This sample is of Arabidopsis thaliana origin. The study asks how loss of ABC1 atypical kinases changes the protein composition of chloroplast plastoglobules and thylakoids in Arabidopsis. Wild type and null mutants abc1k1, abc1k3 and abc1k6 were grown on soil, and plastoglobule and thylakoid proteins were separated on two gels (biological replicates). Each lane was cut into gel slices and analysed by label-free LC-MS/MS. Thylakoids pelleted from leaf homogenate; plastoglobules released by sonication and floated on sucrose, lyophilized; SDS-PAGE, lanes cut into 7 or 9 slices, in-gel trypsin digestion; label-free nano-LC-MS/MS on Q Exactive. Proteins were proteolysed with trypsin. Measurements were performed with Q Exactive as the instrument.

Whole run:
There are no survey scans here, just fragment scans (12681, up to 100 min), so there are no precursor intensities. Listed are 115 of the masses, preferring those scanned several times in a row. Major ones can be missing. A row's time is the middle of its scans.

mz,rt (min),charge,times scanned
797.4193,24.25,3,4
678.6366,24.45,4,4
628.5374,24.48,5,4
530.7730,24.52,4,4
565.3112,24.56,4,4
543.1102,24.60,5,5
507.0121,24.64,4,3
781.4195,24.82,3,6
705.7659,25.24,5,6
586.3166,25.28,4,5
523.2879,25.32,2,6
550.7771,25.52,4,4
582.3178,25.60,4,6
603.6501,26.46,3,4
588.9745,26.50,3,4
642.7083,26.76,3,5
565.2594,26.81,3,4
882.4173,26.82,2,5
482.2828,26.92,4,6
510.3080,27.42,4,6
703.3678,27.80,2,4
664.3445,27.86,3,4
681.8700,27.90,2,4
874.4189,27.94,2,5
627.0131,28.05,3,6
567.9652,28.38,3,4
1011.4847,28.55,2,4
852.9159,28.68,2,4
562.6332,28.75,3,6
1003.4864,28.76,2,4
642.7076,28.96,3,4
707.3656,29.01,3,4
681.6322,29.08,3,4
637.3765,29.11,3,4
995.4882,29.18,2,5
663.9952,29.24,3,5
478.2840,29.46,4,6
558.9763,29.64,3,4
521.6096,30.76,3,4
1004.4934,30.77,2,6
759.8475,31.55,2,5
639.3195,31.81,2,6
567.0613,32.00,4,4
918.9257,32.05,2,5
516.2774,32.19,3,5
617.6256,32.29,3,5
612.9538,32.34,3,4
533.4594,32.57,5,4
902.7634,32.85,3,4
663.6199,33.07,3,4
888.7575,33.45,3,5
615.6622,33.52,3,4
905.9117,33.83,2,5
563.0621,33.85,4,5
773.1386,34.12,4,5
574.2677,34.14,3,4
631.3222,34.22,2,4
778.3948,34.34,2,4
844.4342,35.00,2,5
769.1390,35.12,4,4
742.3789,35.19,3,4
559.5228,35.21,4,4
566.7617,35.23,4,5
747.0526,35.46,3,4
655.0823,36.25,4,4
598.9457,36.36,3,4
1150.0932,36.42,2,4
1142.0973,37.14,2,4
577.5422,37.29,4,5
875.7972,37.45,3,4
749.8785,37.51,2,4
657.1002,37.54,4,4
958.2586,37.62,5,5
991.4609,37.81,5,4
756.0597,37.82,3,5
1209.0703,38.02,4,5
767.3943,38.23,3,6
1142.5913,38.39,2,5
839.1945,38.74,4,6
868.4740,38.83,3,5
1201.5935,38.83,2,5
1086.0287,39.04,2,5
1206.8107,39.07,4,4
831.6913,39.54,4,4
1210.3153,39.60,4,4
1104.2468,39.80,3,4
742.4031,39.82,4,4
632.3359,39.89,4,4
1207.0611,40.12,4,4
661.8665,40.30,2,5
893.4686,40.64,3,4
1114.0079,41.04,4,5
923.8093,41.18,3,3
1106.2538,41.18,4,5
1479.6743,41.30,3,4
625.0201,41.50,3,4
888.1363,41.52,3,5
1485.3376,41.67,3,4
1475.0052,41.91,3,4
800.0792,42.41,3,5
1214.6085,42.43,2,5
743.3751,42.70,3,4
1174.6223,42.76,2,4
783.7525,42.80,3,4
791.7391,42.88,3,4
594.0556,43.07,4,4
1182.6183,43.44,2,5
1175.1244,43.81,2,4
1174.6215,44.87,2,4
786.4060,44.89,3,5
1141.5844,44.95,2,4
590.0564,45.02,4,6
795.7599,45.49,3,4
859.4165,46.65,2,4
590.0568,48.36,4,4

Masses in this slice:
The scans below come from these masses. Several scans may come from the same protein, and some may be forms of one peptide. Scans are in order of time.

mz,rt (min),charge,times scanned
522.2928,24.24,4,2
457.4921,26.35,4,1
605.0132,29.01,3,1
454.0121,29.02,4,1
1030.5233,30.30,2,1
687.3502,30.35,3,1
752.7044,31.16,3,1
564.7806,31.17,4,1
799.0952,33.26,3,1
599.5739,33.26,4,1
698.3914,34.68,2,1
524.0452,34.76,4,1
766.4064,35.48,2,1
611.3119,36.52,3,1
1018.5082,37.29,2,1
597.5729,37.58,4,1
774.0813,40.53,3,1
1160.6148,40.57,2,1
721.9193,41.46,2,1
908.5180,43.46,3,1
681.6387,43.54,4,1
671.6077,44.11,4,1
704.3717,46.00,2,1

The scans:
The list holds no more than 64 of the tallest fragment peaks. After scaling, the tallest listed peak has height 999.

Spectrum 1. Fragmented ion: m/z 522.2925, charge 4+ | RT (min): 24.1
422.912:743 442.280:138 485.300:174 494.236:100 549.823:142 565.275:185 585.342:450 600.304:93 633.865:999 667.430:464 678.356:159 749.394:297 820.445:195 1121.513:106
Peaks accounted for: 442.280 = y(4); 667.430 = y(6); 485.300 = y(9)++; 549.823 = y(10)++; 585.342 = y(11)++; 633.865 = y(12)++; 422.912 = y(12)+++; 494.236 = b(4); 565.275 = b(5); 678.356 = b(6); 749.394 = b(7); 820.445 = b(8); 600.304 = PAESSK internal
Proposed peptide: NLHEALAAPAESSKPKPGIR, 0.99

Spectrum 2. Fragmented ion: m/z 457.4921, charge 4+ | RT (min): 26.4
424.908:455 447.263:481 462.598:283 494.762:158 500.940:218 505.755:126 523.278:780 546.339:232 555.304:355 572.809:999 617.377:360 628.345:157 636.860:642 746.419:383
Peaks accounted for: 447.263 = y(4); 546.339 = y(5); 617.377 = y(6); 746.419 = y(7); 494.762 = y(10)++; 523.278 = y(11)++; 572.809 = y(12)++; 636.860 = y(13)++; 424.908 = y(13)+++; 462.598 = y(14)+++; 500.940 = y(15)+++; 555.304 = y(16)+++; 505.755 = b(9)++; 628.345 = y(13)-NH3++
Proposed peptide: YYDIKVGNGAEAVKGSR, 0.99

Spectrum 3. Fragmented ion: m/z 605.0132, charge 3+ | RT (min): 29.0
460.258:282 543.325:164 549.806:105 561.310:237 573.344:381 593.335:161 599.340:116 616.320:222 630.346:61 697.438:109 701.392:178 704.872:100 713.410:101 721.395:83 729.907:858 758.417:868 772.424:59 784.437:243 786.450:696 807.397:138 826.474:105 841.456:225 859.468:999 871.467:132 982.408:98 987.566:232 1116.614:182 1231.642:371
Peaks accounted for: 460.258 = y(4); 573.344 = y(5); 701.392 = y(6); 758.417 = y(7); 859.468 = y(8); 987.566 = y(9); 1116.614 = y(10); 1231.642 = y(11); 616.320 = y(11)++; 729.907 = y(13)++; 786.450 = y(14)++; 697.438 = b(6); 826.474 = b(7); 784.437 = b(14)++; 841.456 = y(8)-H2O; 549.806 = y(10)-H2O++; 721.395 = y(13)-NH3++; 599.340 = p-NH3+++
Proposed peptide: LQIKVDEKTGQIVDAR, 0.99

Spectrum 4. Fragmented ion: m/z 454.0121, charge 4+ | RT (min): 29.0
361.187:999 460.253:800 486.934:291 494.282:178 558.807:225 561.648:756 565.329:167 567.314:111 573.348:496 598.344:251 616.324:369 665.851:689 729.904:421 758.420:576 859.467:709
The same neutral mass as scan 3, at another charge and at about the same time. The peaks in common include that scan's y(4), y(7), y(8), y(11)++ and y(13)++.
Peaks accounted for: 361.187 = y(3); 460.253 = y(4); 758.420 = y(7); 859.467 = y(8); 494.282 = y(9)++; 558.807 = y(10)++; 616.324 = y(11)++; 665.851 = y(12)++; 729.904 = y(13)++; 486.934 = y(13)+++; 567.314 = y(15)+++
Proposed peptide: LQIKVDEKTGQIVDAR, 0.99

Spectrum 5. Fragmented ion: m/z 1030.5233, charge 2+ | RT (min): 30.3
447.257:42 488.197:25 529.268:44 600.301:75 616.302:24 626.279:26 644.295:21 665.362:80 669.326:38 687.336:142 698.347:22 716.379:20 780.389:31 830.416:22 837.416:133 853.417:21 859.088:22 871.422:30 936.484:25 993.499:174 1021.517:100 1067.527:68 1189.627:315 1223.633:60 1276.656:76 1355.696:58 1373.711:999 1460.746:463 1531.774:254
Peaks accounted for: 447.257 = y(4); 665.362 = y(6); 780.389 = y(7); 837.416 = y(8); 936.484 = y(9); 993.499 = y(10); 1189.627 = y(12); 1276.656 = y(13); 1373.711 = y(14); 1460.746 = y(15); 1531.774 = y(16); 529.268 = b(5); 600.301 = b(6); 687.336 = b(7); 871.422 = b(9); 1067.527 = b(11); 1223.633 = b(13); 698.347 = b(15)++; 1355.696 = y(14)-H2O; 669.326 = b(7)-H2O; 853.417 = b(9)-H2O; 1021.517 = p-H2O++
Proposed peptide: AKEAEASPSPVGVGDAFSNVK, 0.99

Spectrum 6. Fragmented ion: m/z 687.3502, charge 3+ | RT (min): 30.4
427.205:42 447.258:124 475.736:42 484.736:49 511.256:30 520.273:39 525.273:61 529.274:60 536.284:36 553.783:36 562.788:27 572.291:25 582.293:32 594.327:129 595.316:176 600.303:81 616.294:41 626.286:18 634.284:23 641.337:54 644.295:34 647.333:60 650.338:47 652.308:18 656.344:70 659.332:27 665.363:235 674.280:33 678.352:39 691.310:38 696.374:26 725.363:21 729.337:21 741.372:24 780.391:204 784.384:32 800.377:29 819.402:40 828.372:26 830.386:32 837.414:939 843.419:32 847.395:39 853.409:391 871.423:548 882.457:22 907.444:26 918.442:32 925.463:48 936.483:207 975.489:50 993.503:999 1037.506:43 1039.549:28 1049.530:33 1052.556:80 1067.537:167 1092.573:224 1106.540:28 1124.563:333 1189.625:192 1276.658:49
The same neutral mass as scan 5, in a different charge state and at about the same time. Shared peaks include scan 5's y(4), y(6), y(7), y(8), y(9), y(10), y(12) and y(13).
Peaks accounted for: 447.258 = y(4); 594.327 = y(5); 665.363 = y(6); 780.391 = y(7); 837.414 = y(8); 936.483 = y(9); 993.503 = y(10); 1092.573 = y(11); 1189.625 = y(12); 595.316 = y(12)++; 1276.658 = y(13); 600.303 = b(6); 784.384 = b(8); 871.423 = b(9); 484.736 = b(10)++; 1067.537 = b(11); 1124.563 = b(12); 562.788 = b(12)++; 819.402 = y(8)-H2O; 975.489 = y(10)-H2O; 678.352 = y(14)-H2O++; 511.256 = b(5)-H2O; 582.293 = b(6)-H2O; 853.409 = b(9)-H2O; 427.205 = b(9)-H2O++; 475.736 = b(10)-H2O++; 1049.530 = b(11)-H2O; 525.273 = b(11)-H2O++; 553.783 = b(12)-H2O++; 843.419 = a(9); 1039.549 = a(11)
Proposed peptide: AKEAEASPSPVGVGDAFSNVK, 0.98

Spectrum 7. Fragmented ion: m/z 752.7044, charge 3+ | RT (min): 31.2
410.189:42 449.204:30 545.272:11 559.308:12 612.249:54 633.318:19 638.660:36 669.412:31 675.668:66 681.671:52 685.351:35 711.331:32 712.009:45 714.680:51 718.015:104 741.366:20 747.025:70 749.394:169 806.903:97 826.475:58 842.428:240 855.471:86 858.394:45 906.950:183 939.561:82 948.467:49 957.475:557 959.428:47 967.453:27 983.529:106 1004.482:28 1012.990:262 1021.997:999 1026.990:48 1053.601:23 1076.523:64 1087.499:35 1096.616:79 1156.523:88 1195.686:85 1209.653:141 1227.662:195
Peaks accounted for: 633.318 = y(5); 967.453 = y(8); 685.351 = y(11)++; 749.394 = y(12)++; 806.903 = y(13)++; 842.428 = y(14)++; 906.950 = y(15)++; 957.475 = y(16)++; 1021.997 = y(17)++; 681.671 = y(17)+++; 948.467 = y(16)-H2O++; 1012.990 = y(17)-H2O++; 747.025 = p-NH3+++
Proposed peptide: NVETEADKFRVNGYSEIER, 0.99

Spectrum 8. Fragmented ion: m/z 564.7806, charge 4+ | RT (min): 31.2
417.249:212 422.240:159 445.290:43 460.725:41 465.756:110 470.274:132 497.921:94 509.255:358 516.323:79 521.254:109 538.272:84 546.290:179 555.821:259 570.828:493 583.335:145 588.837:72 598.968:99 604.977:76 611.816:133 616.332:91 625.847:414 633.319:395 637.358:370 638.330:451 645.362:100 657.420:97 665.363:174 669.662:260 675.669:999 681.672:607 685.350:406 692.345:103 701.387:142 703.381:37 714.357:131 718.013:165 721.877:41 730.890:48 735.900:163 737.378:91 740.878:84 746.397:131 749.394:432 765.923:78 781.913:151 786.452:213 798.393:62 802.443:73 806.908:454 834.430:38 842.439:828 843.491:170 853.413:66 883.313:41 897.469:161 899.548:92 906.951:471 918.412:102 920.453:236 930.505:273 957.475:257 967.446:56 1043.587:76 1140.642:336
Same neutral mass as scan 7, in a different charge state and at about the same time. Recurring here: that scan's y(8), y(11)++, y(12)++, y(13)++, y(14)++, y(15)++, y(16)++ and y(17)+++.
Peaks accounted for: 417.249 = y(3); 546.290 = y(4); 633.319 = y(5); 853.413 = y(7); 967.446 = y(8); 611.816 = y(10)++; 685.350 = y(11)++; 749.394 = y(12)++; 806.908 = y(13)++; 538.272 = y(13)+++; 842.439 = y(14)++; 906.951 = y(15)++; 604.977 = y(15)+++; 957.475 = y(16)++; 681.672 = y(17)+++; 740.878 = y(12)-NH3++; 798.393 = y(13)-NH3++
Proposed peptide: NVETEADKFRVNGYSEIER, 0.99

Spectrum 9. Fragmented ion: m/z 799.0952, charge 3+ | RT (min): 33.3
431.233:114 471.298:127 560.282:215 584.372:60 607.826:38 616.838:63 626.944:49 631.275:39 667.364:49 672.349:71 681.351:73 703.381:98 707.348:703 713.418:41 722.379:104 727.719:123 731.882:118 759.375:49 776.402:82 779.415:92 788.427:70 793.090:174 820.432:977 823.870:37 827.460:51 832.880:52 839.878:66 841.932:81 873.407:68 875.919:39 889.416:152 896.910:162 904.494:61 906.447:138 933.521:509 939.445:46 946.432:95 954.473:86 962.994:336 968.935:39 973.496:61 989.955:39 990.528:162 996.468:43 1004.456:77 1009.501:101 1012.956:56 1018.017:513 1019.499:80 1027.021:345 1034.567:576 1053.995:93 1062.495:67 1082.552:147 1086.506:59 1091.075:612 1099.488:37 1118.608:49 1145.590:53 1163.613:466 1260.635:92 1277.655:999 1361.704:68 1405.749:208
Peaks accounted for: 431.233 = y(3); 560.282 = y(4); 707.348 = y(5); 820.432 = y(6); 933.521 = y(7); 1034.567 = y(8); 1163.613 = y(9); 1277.655 = y(10); 1405.749 = y(11); 703.381 = y(11)++; 841.932 = y(13)++; 906.447 = y(14)++; 962.994 = y(15)++; 1027.021 = y(16)++; 1091.075 = y(17)++; 727.719 = y(17)+++; 471.298 = b(4); 584.372 = b(5); 713.418 = b(6); 827.460 = b(7); 990.528 = b(8); 1118.608 = b(9); 616.838 = b(10)++; 1361.704 = b(11); 681.351 = b(11)++; 731.882 = b(12)++; 788.427 = b(13)++; 1145.590 = y(9)-H2O; 1260.635 = y(10)-NH3; 776.402 = y(12)-NH3++; 954.473 = y(15)-NH3++; 1018.017 = y(16)-H2O++; 1082.552 = y(17)-NH3++; 973.496 = b(8)-NH3; 607.826 = b(10)-H2O++; 672.349 = b(11)-H2O++; 779.415 = b(13)-H2O++; 793.090 = p-H2O+++
Proposed peptide: TLKQLENYKNETILFEQQR, 0.99

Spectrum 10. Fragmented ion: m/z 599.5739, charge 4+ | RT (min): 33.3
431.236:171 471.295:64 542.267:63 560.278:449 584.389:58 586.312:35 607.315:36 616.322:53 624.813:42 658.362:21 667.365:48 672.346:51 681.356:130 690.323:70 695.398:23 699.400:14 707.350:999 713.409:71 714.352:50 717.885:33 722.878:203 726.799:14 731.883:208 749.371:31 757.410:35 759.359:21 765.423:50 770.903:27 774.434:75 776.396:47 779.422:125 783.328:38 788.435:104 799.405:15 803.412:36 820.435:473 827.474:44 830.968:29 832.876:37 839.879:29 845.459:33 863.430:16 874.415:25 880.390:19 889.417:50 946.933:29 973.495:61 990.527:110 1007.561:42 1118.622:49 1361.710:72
Same neutral mass as scan 9, at another charge and at about the same time. Recurring here: that scan's b(11), b(11)++, b(12)++, b(13)++, y(3), y(4), y(5) and y(6).
Peaks accounted for: 431.236 = y(3); 560.278 = y(4); 707.350 = y(5); 820.435 = y(6); 765.423 = y(18)+++; 471.295 = b(4); 713.409 = b(6); 827.474 = b(7); 990.527 = b(8); 1118.622 = b(9); 1361.710 = b(11); 681.356 = b(11)++; 731.883 = b(12)++; 788.435 = b(13)++; 542.267 = y(4)-H2O; 690.323 = y(5)-NH3; 803.412 = y(6)-NH3; 776.396 = y(12)-NH3++; 695.398 = b(6)-H2O; 973.495 = b(8)-NH3; 672.346 = b(11)-H2O++; 722.878 = b(12)-H2O++; 779.422 = b(13)-H2O++
Proposed peptide: TLKQLENYKNETILFEQQR, 0.99

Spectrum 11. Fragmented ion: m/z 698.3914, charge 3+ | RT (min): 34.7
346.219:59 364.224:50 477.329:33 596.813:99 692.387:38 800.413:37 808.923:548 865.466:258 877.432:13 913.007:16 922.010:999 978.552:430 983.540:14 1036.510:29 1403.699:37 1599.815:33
Peaks accounted for: 1036.510 = y(9); 596.813 = y(10)++; 808.923 = y(14)++; 865.466 = y(15)++; 922.010 = y(16)++; 978.552 = y(17)++; 1403.699 = y(12)-NH3; 1599.815 = y(14)-NH3; 800.413 = y(14)-NH3++; 913.007 = y(16)-H2O++; 692.387 = p-H2O+++
Proposed peptide: HLLLPVIDRNPYLSEGTR, 0.90

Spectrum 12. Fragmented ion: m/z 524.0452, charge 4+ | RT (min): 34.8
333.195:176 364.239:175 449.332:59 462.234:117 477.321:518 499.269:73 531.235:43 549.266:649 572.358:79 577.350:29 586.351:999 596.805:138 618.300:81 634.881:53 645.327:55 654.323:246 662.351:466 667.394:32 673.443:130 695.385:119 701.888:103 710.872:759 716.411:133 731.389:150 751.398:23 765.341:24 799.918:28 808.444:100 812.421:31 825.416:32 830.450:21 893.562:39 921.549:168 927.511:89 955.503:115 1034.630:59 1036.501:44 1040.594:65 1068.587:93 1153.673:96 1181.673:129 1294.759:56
Peaks accounted for: 333.195 = y(3); 462.234 = y(4); 549.266 = y(5); 662.351 = y(6); 825.416 = y(7); 1036.501 = y(9); 596.805 = y(10)++; 654.323 = y(11)++; 710.872 = y(12)++; 364.239 = b(3); 477.321 = b(4); 673.443 = b(6); 586.351 = b(10)++; 634.881 = b(11)++; 716.411 = b(12)++; 645.327 = y(6)-NH3; 751.398 = y(13)-H2O++; 799.918 = y(14)-H2O++; 577.350 = b(10)-H2O++; 695.385 = PVIDRN internal
Proposed peptide: HLLLPVIDRNPYLSEGTR, 0.99

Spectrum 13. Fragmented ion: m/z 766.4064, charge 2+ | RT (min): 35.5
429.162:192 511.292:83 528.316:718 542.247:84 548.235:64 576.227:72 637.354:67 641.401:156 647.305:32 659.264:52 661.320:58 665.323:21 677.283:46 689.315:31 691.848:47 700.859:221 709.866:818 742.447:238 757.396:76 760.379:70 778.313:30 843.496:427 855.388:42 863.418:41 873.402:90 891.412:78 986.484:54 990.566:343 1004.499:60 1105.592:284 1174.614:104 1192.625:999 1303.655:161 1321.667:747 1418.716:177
Peaks accounted for: 528.316 = y(5); 641.401 = y(6); 742.447 = y(7); 843.496 = y(8); 990.566 = y(9); 1105.592 = y(10); 1192.625 = y(11); 1321.667 = y(12); 1418.716 = y(13); 709.866 = y(13)++; 542.247 = b(5); 689.315 = b(6); 891.412 = b(8); 1004.499 = b(9); 511.292 = y(5)-NH3; 1174.614 = y(11)-H2O; 1303.655 = y(12)-H2O; 700.859 = y(13)-H2O++; 873.402 = b(8)-H2O; 986.484 = b(9)-H2O; 661.320 = a(6); 863.418 = a(8); 757.396 = p-H2O++; 429.162 = PESD internal; 576.227 = PESDF internal; 677.283 = PESDFT internal
Proposed peptide: LPESDFTTLPNGLK, 0.99

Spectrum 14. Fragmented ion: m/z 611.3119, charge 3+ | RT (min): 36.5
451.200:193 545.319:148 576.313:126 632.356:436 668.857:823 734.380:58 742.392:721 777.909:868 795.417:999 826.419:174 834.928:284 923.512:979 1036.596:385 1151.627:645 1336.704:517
Peaks accounted for: 545.319 = y(4); 632.356 = y(5); 795.417 = y(6); 923.512 = y(7); 1036.596 = y(8); 1151.627 = y(9); 576.313 = y(9)++; 1336.704 = y(11); 668.857 = y(11)++; 742.392 = y(12)++; 777.909 = y(13)++; 834.928 = y(14)++; 826.419 = y(14)-NH3++
Proposed peptide: YNAFGQDIKYSWLAR, 0.99

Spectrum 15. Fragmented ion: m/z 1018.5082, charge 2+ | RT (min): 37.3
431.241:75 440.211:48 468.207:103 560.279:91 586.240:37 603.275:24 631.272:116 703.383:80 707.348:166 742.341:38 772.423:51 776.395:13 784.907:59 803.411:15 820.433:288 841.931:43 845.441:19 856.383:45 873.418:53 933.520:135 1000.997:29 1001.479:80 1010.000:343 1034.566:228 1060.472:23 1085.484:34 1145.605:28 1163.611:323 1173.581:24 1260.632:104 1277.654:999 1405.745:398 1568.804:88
Compared with scan 9, the neutral mass is about 359.26 Da lighter. Recurring here: scan 9's y(6), y(7), y(8), y(9), y(10), y(11), y(11)++ and y(13)++. Moved by the same mass: scan 9's b(7) to 468.207 (b(4) here), b(8) to 631.272 (b(5) here).
Peaks accounted for: 431.241 = y(3); 560.279 = y(4); 707.348 = y(5); 820.433 = y(6); 933.520 = y(7); 1034.566 = y(8); 1163.611 = y(9); 1277.654 = y(10); 1405.745 = y(11); 703.383 = y(11)++; 1568.804 = y(12); 784.907 = y(12)++; 841.931 = y(13)++; 468.207 = b(4); 631.272 = b(5); 873.418 = b(7); 803.411 = y(6)-NH3; 1145.605 = y(9)-H2O; 1260.632 = y(10)-NH3; 776.395 = y(12)-NH3++; 742.341 = b(6)-NH3; 856.383 = b(7)-NH3; 1085.484 = b(9)-H2O; 603.275 = a(5); 1010.000 = p-NH3++
Proposed peptide: [Gln->pyro-Glu]-QLENYKNETILFEQQR, 0.99

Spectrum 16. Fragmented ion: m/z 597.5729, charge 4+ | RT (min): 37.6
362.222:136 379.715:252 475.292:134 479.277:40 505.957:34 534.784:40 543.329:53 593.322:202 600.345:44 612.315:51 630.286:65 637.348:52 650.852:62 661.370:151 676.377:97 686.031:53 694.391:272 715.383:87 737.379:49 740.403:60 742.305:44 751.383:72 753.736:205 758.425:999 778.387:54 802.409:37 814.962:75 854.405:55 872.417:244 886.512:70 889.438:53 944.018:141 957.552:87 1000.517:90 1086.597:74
Peaks accounted for: 475.292 = y(4); 661.370 = y(5); 758.425 = y(6); 379.715 = y(6)++; 886.512 = y(7); 957.552 = y(8); 479.277 = y(8)++; 1086.597 = y(9); 600.345 = y(10)++; 694.391 = y(12)++; 505.957 = y(13)+++; 814.962 = y(14)++; 944.018 = y(16)++; 715.383 = y(18)+++; 753.736 = y(19)+++; 630.286 = b(5); 872.417 = b(7); 1000.517 = b(8); 751.383 = b(13)++; 740.403 = y(6)-H2O; 742.305 = b(6)-NH3; 854.405 = b(7)-H2O; 593.322 = p-NH3++++; 612.315 = PWISQ internal
Proposed peptide: KDAWEELKSTLEAKPWISQK, 0.99

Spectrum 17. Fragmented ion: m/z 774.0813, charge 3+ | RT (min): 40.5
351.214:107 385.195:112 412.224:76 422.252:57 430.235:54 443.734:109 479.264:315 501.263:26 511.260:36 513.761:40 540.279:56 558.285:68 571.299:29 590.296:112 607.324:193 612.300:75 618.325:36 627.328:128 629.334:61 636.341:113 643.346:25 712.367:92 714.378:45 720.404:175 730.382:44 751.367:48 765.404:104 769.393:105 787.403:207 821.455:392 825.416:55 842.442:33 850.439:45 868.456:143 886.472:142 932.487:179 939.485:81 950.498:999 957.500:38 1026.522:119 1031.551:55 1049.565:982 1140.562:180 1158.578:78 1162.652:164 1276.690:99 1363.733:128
Peaks accounted for: 479.264 = y(5); 607.324 = y(6); 720.404 = y(7); 821.455 = y(8); 950.498 = y(9); 1049.565 = y(10); 1162.652 = y(11); 1276.690 = y(12); 1363.733 = y(13); 430.235 = b(4); 558.285 = b(5); 629.334 = b(6); 730.382 = b(7); 787.403 = b(8); 886.472 = b(9); 957.500 = b(10); 1158.578 = b(12); 590.296 = y(6)-NH3; 932.487 = y(9)-H2O; 1031.551 = y(10)-H2O; 412.224 = b(4)-H2O; 540.279 = b(5)-H2O; 612.300 = b(6)-NH3; 712.367 = b(7)-H2O; 769.393 = b(8)-H2O; 868.456 = b(9)-H2O; 939.485 = b(10)-H2O; 1026.522 = b(11)-H2O; 1140.562 = b(12)-H2O
Proposed peptide: QTTVQATGVASNLVETIQGAGFK, 0.99

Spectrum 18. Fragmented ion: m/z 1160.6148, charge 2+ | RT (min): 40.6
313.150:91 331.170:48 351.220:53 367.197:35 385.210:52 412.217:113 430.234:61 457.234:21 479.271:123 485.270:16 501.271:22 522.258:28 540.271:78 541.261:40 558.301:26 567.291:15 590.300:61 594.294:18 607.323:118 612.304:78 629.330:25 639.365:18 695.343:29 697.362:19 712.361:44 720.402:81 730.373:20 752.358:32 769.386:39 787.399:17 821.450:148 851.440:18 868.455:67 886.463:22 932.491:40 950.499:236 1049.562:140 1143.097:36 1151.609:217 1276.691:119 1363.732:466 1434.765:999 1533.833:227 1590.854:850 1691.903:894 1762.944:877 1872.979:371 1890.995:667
Same neutral mass as scan 17, in a different charge state and at about the same time. Shared peaks include that scan's y(5), y(6), y(7), y(8), y(9), y(10), y(12) and y(13).
Peaks accounted for: 479.271 = y(5); 607.323 = y(6); 720.402 = y(7); 821.450 = y(8); 950.499 = y(9); 1049.562 = y(10); 1276.691 = y(12); 1363.732 = y(13); 1434.765 = y(14); 1533.833 = y(15); 1590.854 = y(16); 1691.903 = y(17); 1762.944 = y(18); 1890.995 = y(19); 430.234 = b(4); 629.330 = b(6); 730.373 = b(7); 787.399 = b(8); 886.463 = b(9); 590.300 = y(6)-NH3; 932.491 = y(9)-H2O; 1872.979 = y(19)-H2O; 313.150 = b(3)-H2O; 412.217 = b(4)-H2O; 540.271 = b(5)-H2O; 541.261 = b(5)-NH3; 612.304 = b(6)-NH3; 712.361 = b(7)-H2O; 769.386 = b(8)-H2O; 868.455 = b(9)-H2O; 1151.609 = p-H2O++
Proposed peptide: QTTVQATGVASNLVETIQGAGFK, 0.99

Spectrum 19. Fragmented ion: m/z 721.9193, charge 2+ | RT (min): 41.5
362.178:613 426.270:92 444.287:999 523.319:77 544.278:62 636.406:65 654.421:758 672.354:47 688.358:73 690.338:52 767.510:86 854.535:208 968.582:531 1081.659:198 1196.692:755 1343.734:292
Peaks accounted for: 444.287 = y(4); 654.421 = y(6); 767.510 = y(7); 854.535 = y(8); 968.582 = y(9); 1081.659 = y(10); 1196.692 = y(11); 1343.734 = y(12); 426.270 = y(4)-H2O; 636.406 = y(6)-H2O
Proposed peptide: VFDINSLPLPSKL, 0.99

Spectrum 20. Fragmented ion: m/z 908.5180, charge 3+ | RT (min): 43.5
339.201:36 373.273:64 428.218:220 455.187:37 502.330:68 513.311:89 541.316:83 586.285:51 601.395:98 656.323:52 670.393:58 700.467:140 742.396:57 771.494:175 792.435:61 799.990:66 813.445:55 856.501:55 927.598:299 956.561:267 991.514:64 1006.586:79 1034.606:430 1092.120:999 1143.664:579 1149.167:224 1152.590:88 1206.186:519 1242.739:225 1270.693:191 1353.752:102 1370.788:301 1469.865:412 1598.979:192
Peaks accounted for: 502.330 = y(4); 601.395 = y(5); 700.467 = y(6); 771.494 = y(7); 927.598 = y(9); 1143.664 = y(11); 1242.739 = y(12); 1370.788 = y(13); 1469.865 = y(14); 956.561 = y(18)++; 1034.606 = y(20)++; 1092.120 = y(21)++; 1206.186 = y(23)++; 428.218 = b(4); 656.323 = b(6); 1353.752 = b(13)
Proposed peptide: ALQDIDGVSNLKVQVSEGVAVVELLK, 0.99

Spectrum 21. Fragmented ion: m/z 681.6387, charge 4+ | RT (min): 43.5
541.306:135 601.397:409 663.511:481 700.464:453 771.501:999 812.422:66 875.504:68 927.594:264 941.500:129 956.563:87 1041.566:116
Same neutral mass as scan 20, in a different charge state and at about the same time. Recurring here: that scan's y(5), y(6), y(7), y(9) and y(18)++.
Peaks accounted for: 601.397 = y(5); 700.464 = y(6); 771.501 = y(7); 927.594 = y(9); 956.563 = y(18)++; 541.306 = b(5); 812.422 = b(8)
Proposed peptide: ALQDIDGVSNLKVQVSEGVAVVELLK, 0.60; something else, 0.40

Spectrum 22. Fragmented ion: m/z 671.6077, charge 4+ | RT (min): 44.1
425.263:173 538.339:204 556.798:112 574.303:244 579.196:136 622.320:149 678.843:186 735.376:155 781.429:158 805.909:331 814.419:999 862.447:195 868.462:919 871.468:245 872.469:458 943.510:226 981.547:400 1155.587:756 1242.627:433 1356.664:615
Peaks accounted for: 425.263 = y(3); 538.339 = y(4); 781.429 = y(6); 868.462 = y(7); 981.547 = y(8); 1155.587 = y(9); 1242.627 = y(10); 1356.664 = y(11); 678.843 = y(11)++; 735.376 = y(12)++; 814.419 = y(14)++; 574.303 = b(5); 872.469 = b(8); 943.510 = b(9); 805.909 = y(14)-NH3++; 862.447 = y(15)-NH3++
Proposed peptide: VFQQALQGAIGTLNSC[Propionamide]LSNELHLR, 0.90

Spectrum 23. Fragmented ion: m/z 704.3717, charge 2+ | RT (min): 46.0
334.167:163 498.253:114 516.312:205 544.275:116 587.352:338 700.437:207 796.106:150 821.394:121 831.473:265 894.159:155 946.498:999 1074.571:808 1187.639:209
Peaks accounted for: 516.312 = y(4); 587.352 = y(5); 700.437 = y(6); 831.473 = y(7); 946.498 = y(8); 1074.571 = y(9); 1187.639 = y(10); 821.394 = b(7)
Proposed peptide: GYLQDMLALVER, 0.99

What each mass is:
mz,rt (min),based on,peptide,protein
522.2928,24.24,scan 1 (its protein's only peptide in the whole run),NLHEALAAPAESSKPKPGIR,MBS2 (rests on one peptide)
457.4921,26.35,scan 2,YYDIKVGNGAEAVKGSR,FKBP16-4
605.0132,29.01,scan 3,LQIKVDEKTGQIVDAR,ISU1
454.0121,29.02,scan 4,LQIKVDEKTGQIVDAR,ISU1
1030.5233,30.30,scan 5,AKEAEASPSPVGVGDAFSNVK,UspA domain-containing protein (A0A178UCV0)
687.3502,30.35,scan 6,AKEAEASPSPVGVGDAFSNVK,UspA domain-containing protein (A0A178UCV0)
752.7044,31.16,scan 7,NVETEADKFRVNGYSEIER,atpF
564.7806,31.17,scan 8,NVETEADKFRVNGYSEIER,atpF
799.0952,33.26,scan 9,TLKQLENYKNETILFEQQR,atpF
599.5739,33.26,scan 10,TLKQLENYKNETILFEQQR,atpF
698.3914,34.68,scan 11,HLLLPVIDRNPYLSEGTR,UspA domain-containing protein (A0A178UCV0)
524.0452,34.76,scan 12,HLLLPVIDRNPYLSEGTR,UspA domain-containing protein (A0A178UCV0)
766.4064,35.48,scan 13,LPESDFTTLPNGLK,FKBP16-4
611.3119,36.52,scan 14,YNAFGQDIKYSWLAR,Polyketide cyclase/dehydrase and lipid transport superfamily protein (Q94K52)
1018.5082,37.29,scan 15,[Gln->pyro-Glu]-QLENYKNETILFEQQR,atpF
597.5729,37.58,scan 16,KDAWEELKSTLEAKPWISQK,At1g68590
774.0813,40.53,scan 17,QTTVQATGVASNLVETIQGAGFK,hypothetical protein (A0A384L8F9)
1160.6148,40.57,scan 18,QTTVQATGVASNLVETIQGAGFK,hypothetical protein (A0A384L8F9)
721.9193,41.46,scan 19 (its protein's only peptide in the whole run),VFDINSLPLPSKL,T18N14.40 (rests on one peptide)
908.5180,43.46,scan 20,ALQDIDGVSNLKVQVSEGVAVVELLK,hypothetical protein (A0A384L8F9)
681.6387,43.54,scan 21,ALQDIDGVSNLKVQVSEGVAVVELLK (uncertain),"hypothetical protein (A0A384L8F9), if the peptide is right"
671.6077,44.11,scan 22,VFQQALQGAIGTLNSC[Propionamide]LSNELHLR,atpF
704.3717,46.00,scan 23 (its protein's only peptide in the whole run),GYLQDMLALVER,QCR7-1 (rests on one peptide)

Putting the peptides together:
- Scans 2 and 13: 2 peptides of Peptidyl-prolyl cis-trans isomerase FKBP16-4, chloroplastic (FKBP16-4, Q9SR70). These scans cover residues 95-125 of its 230 residues.
- Scans 5, 6, 11 and 12: 2 peptides of UspA domain-containing protein (AXX17_At5g66020, A0A178UCV0). These scans cover residues 64-102 of its 212 residues.
- Scans 7, 8, 9, 10, 15 and 22: 4 peptides of ATP synthase subunit b, chloroplastic (atpF, P56759). These scans cover residues 87-105, 117-135 and 144-167 of its 184 residues.
- Scans 17, 18 and 20: 2 peptides of hypothetical protein (AXX17_At5g14380, A0A384L8F9). These scans cover residues 114-162 of its 178 residues. Scan 21 may belong here too.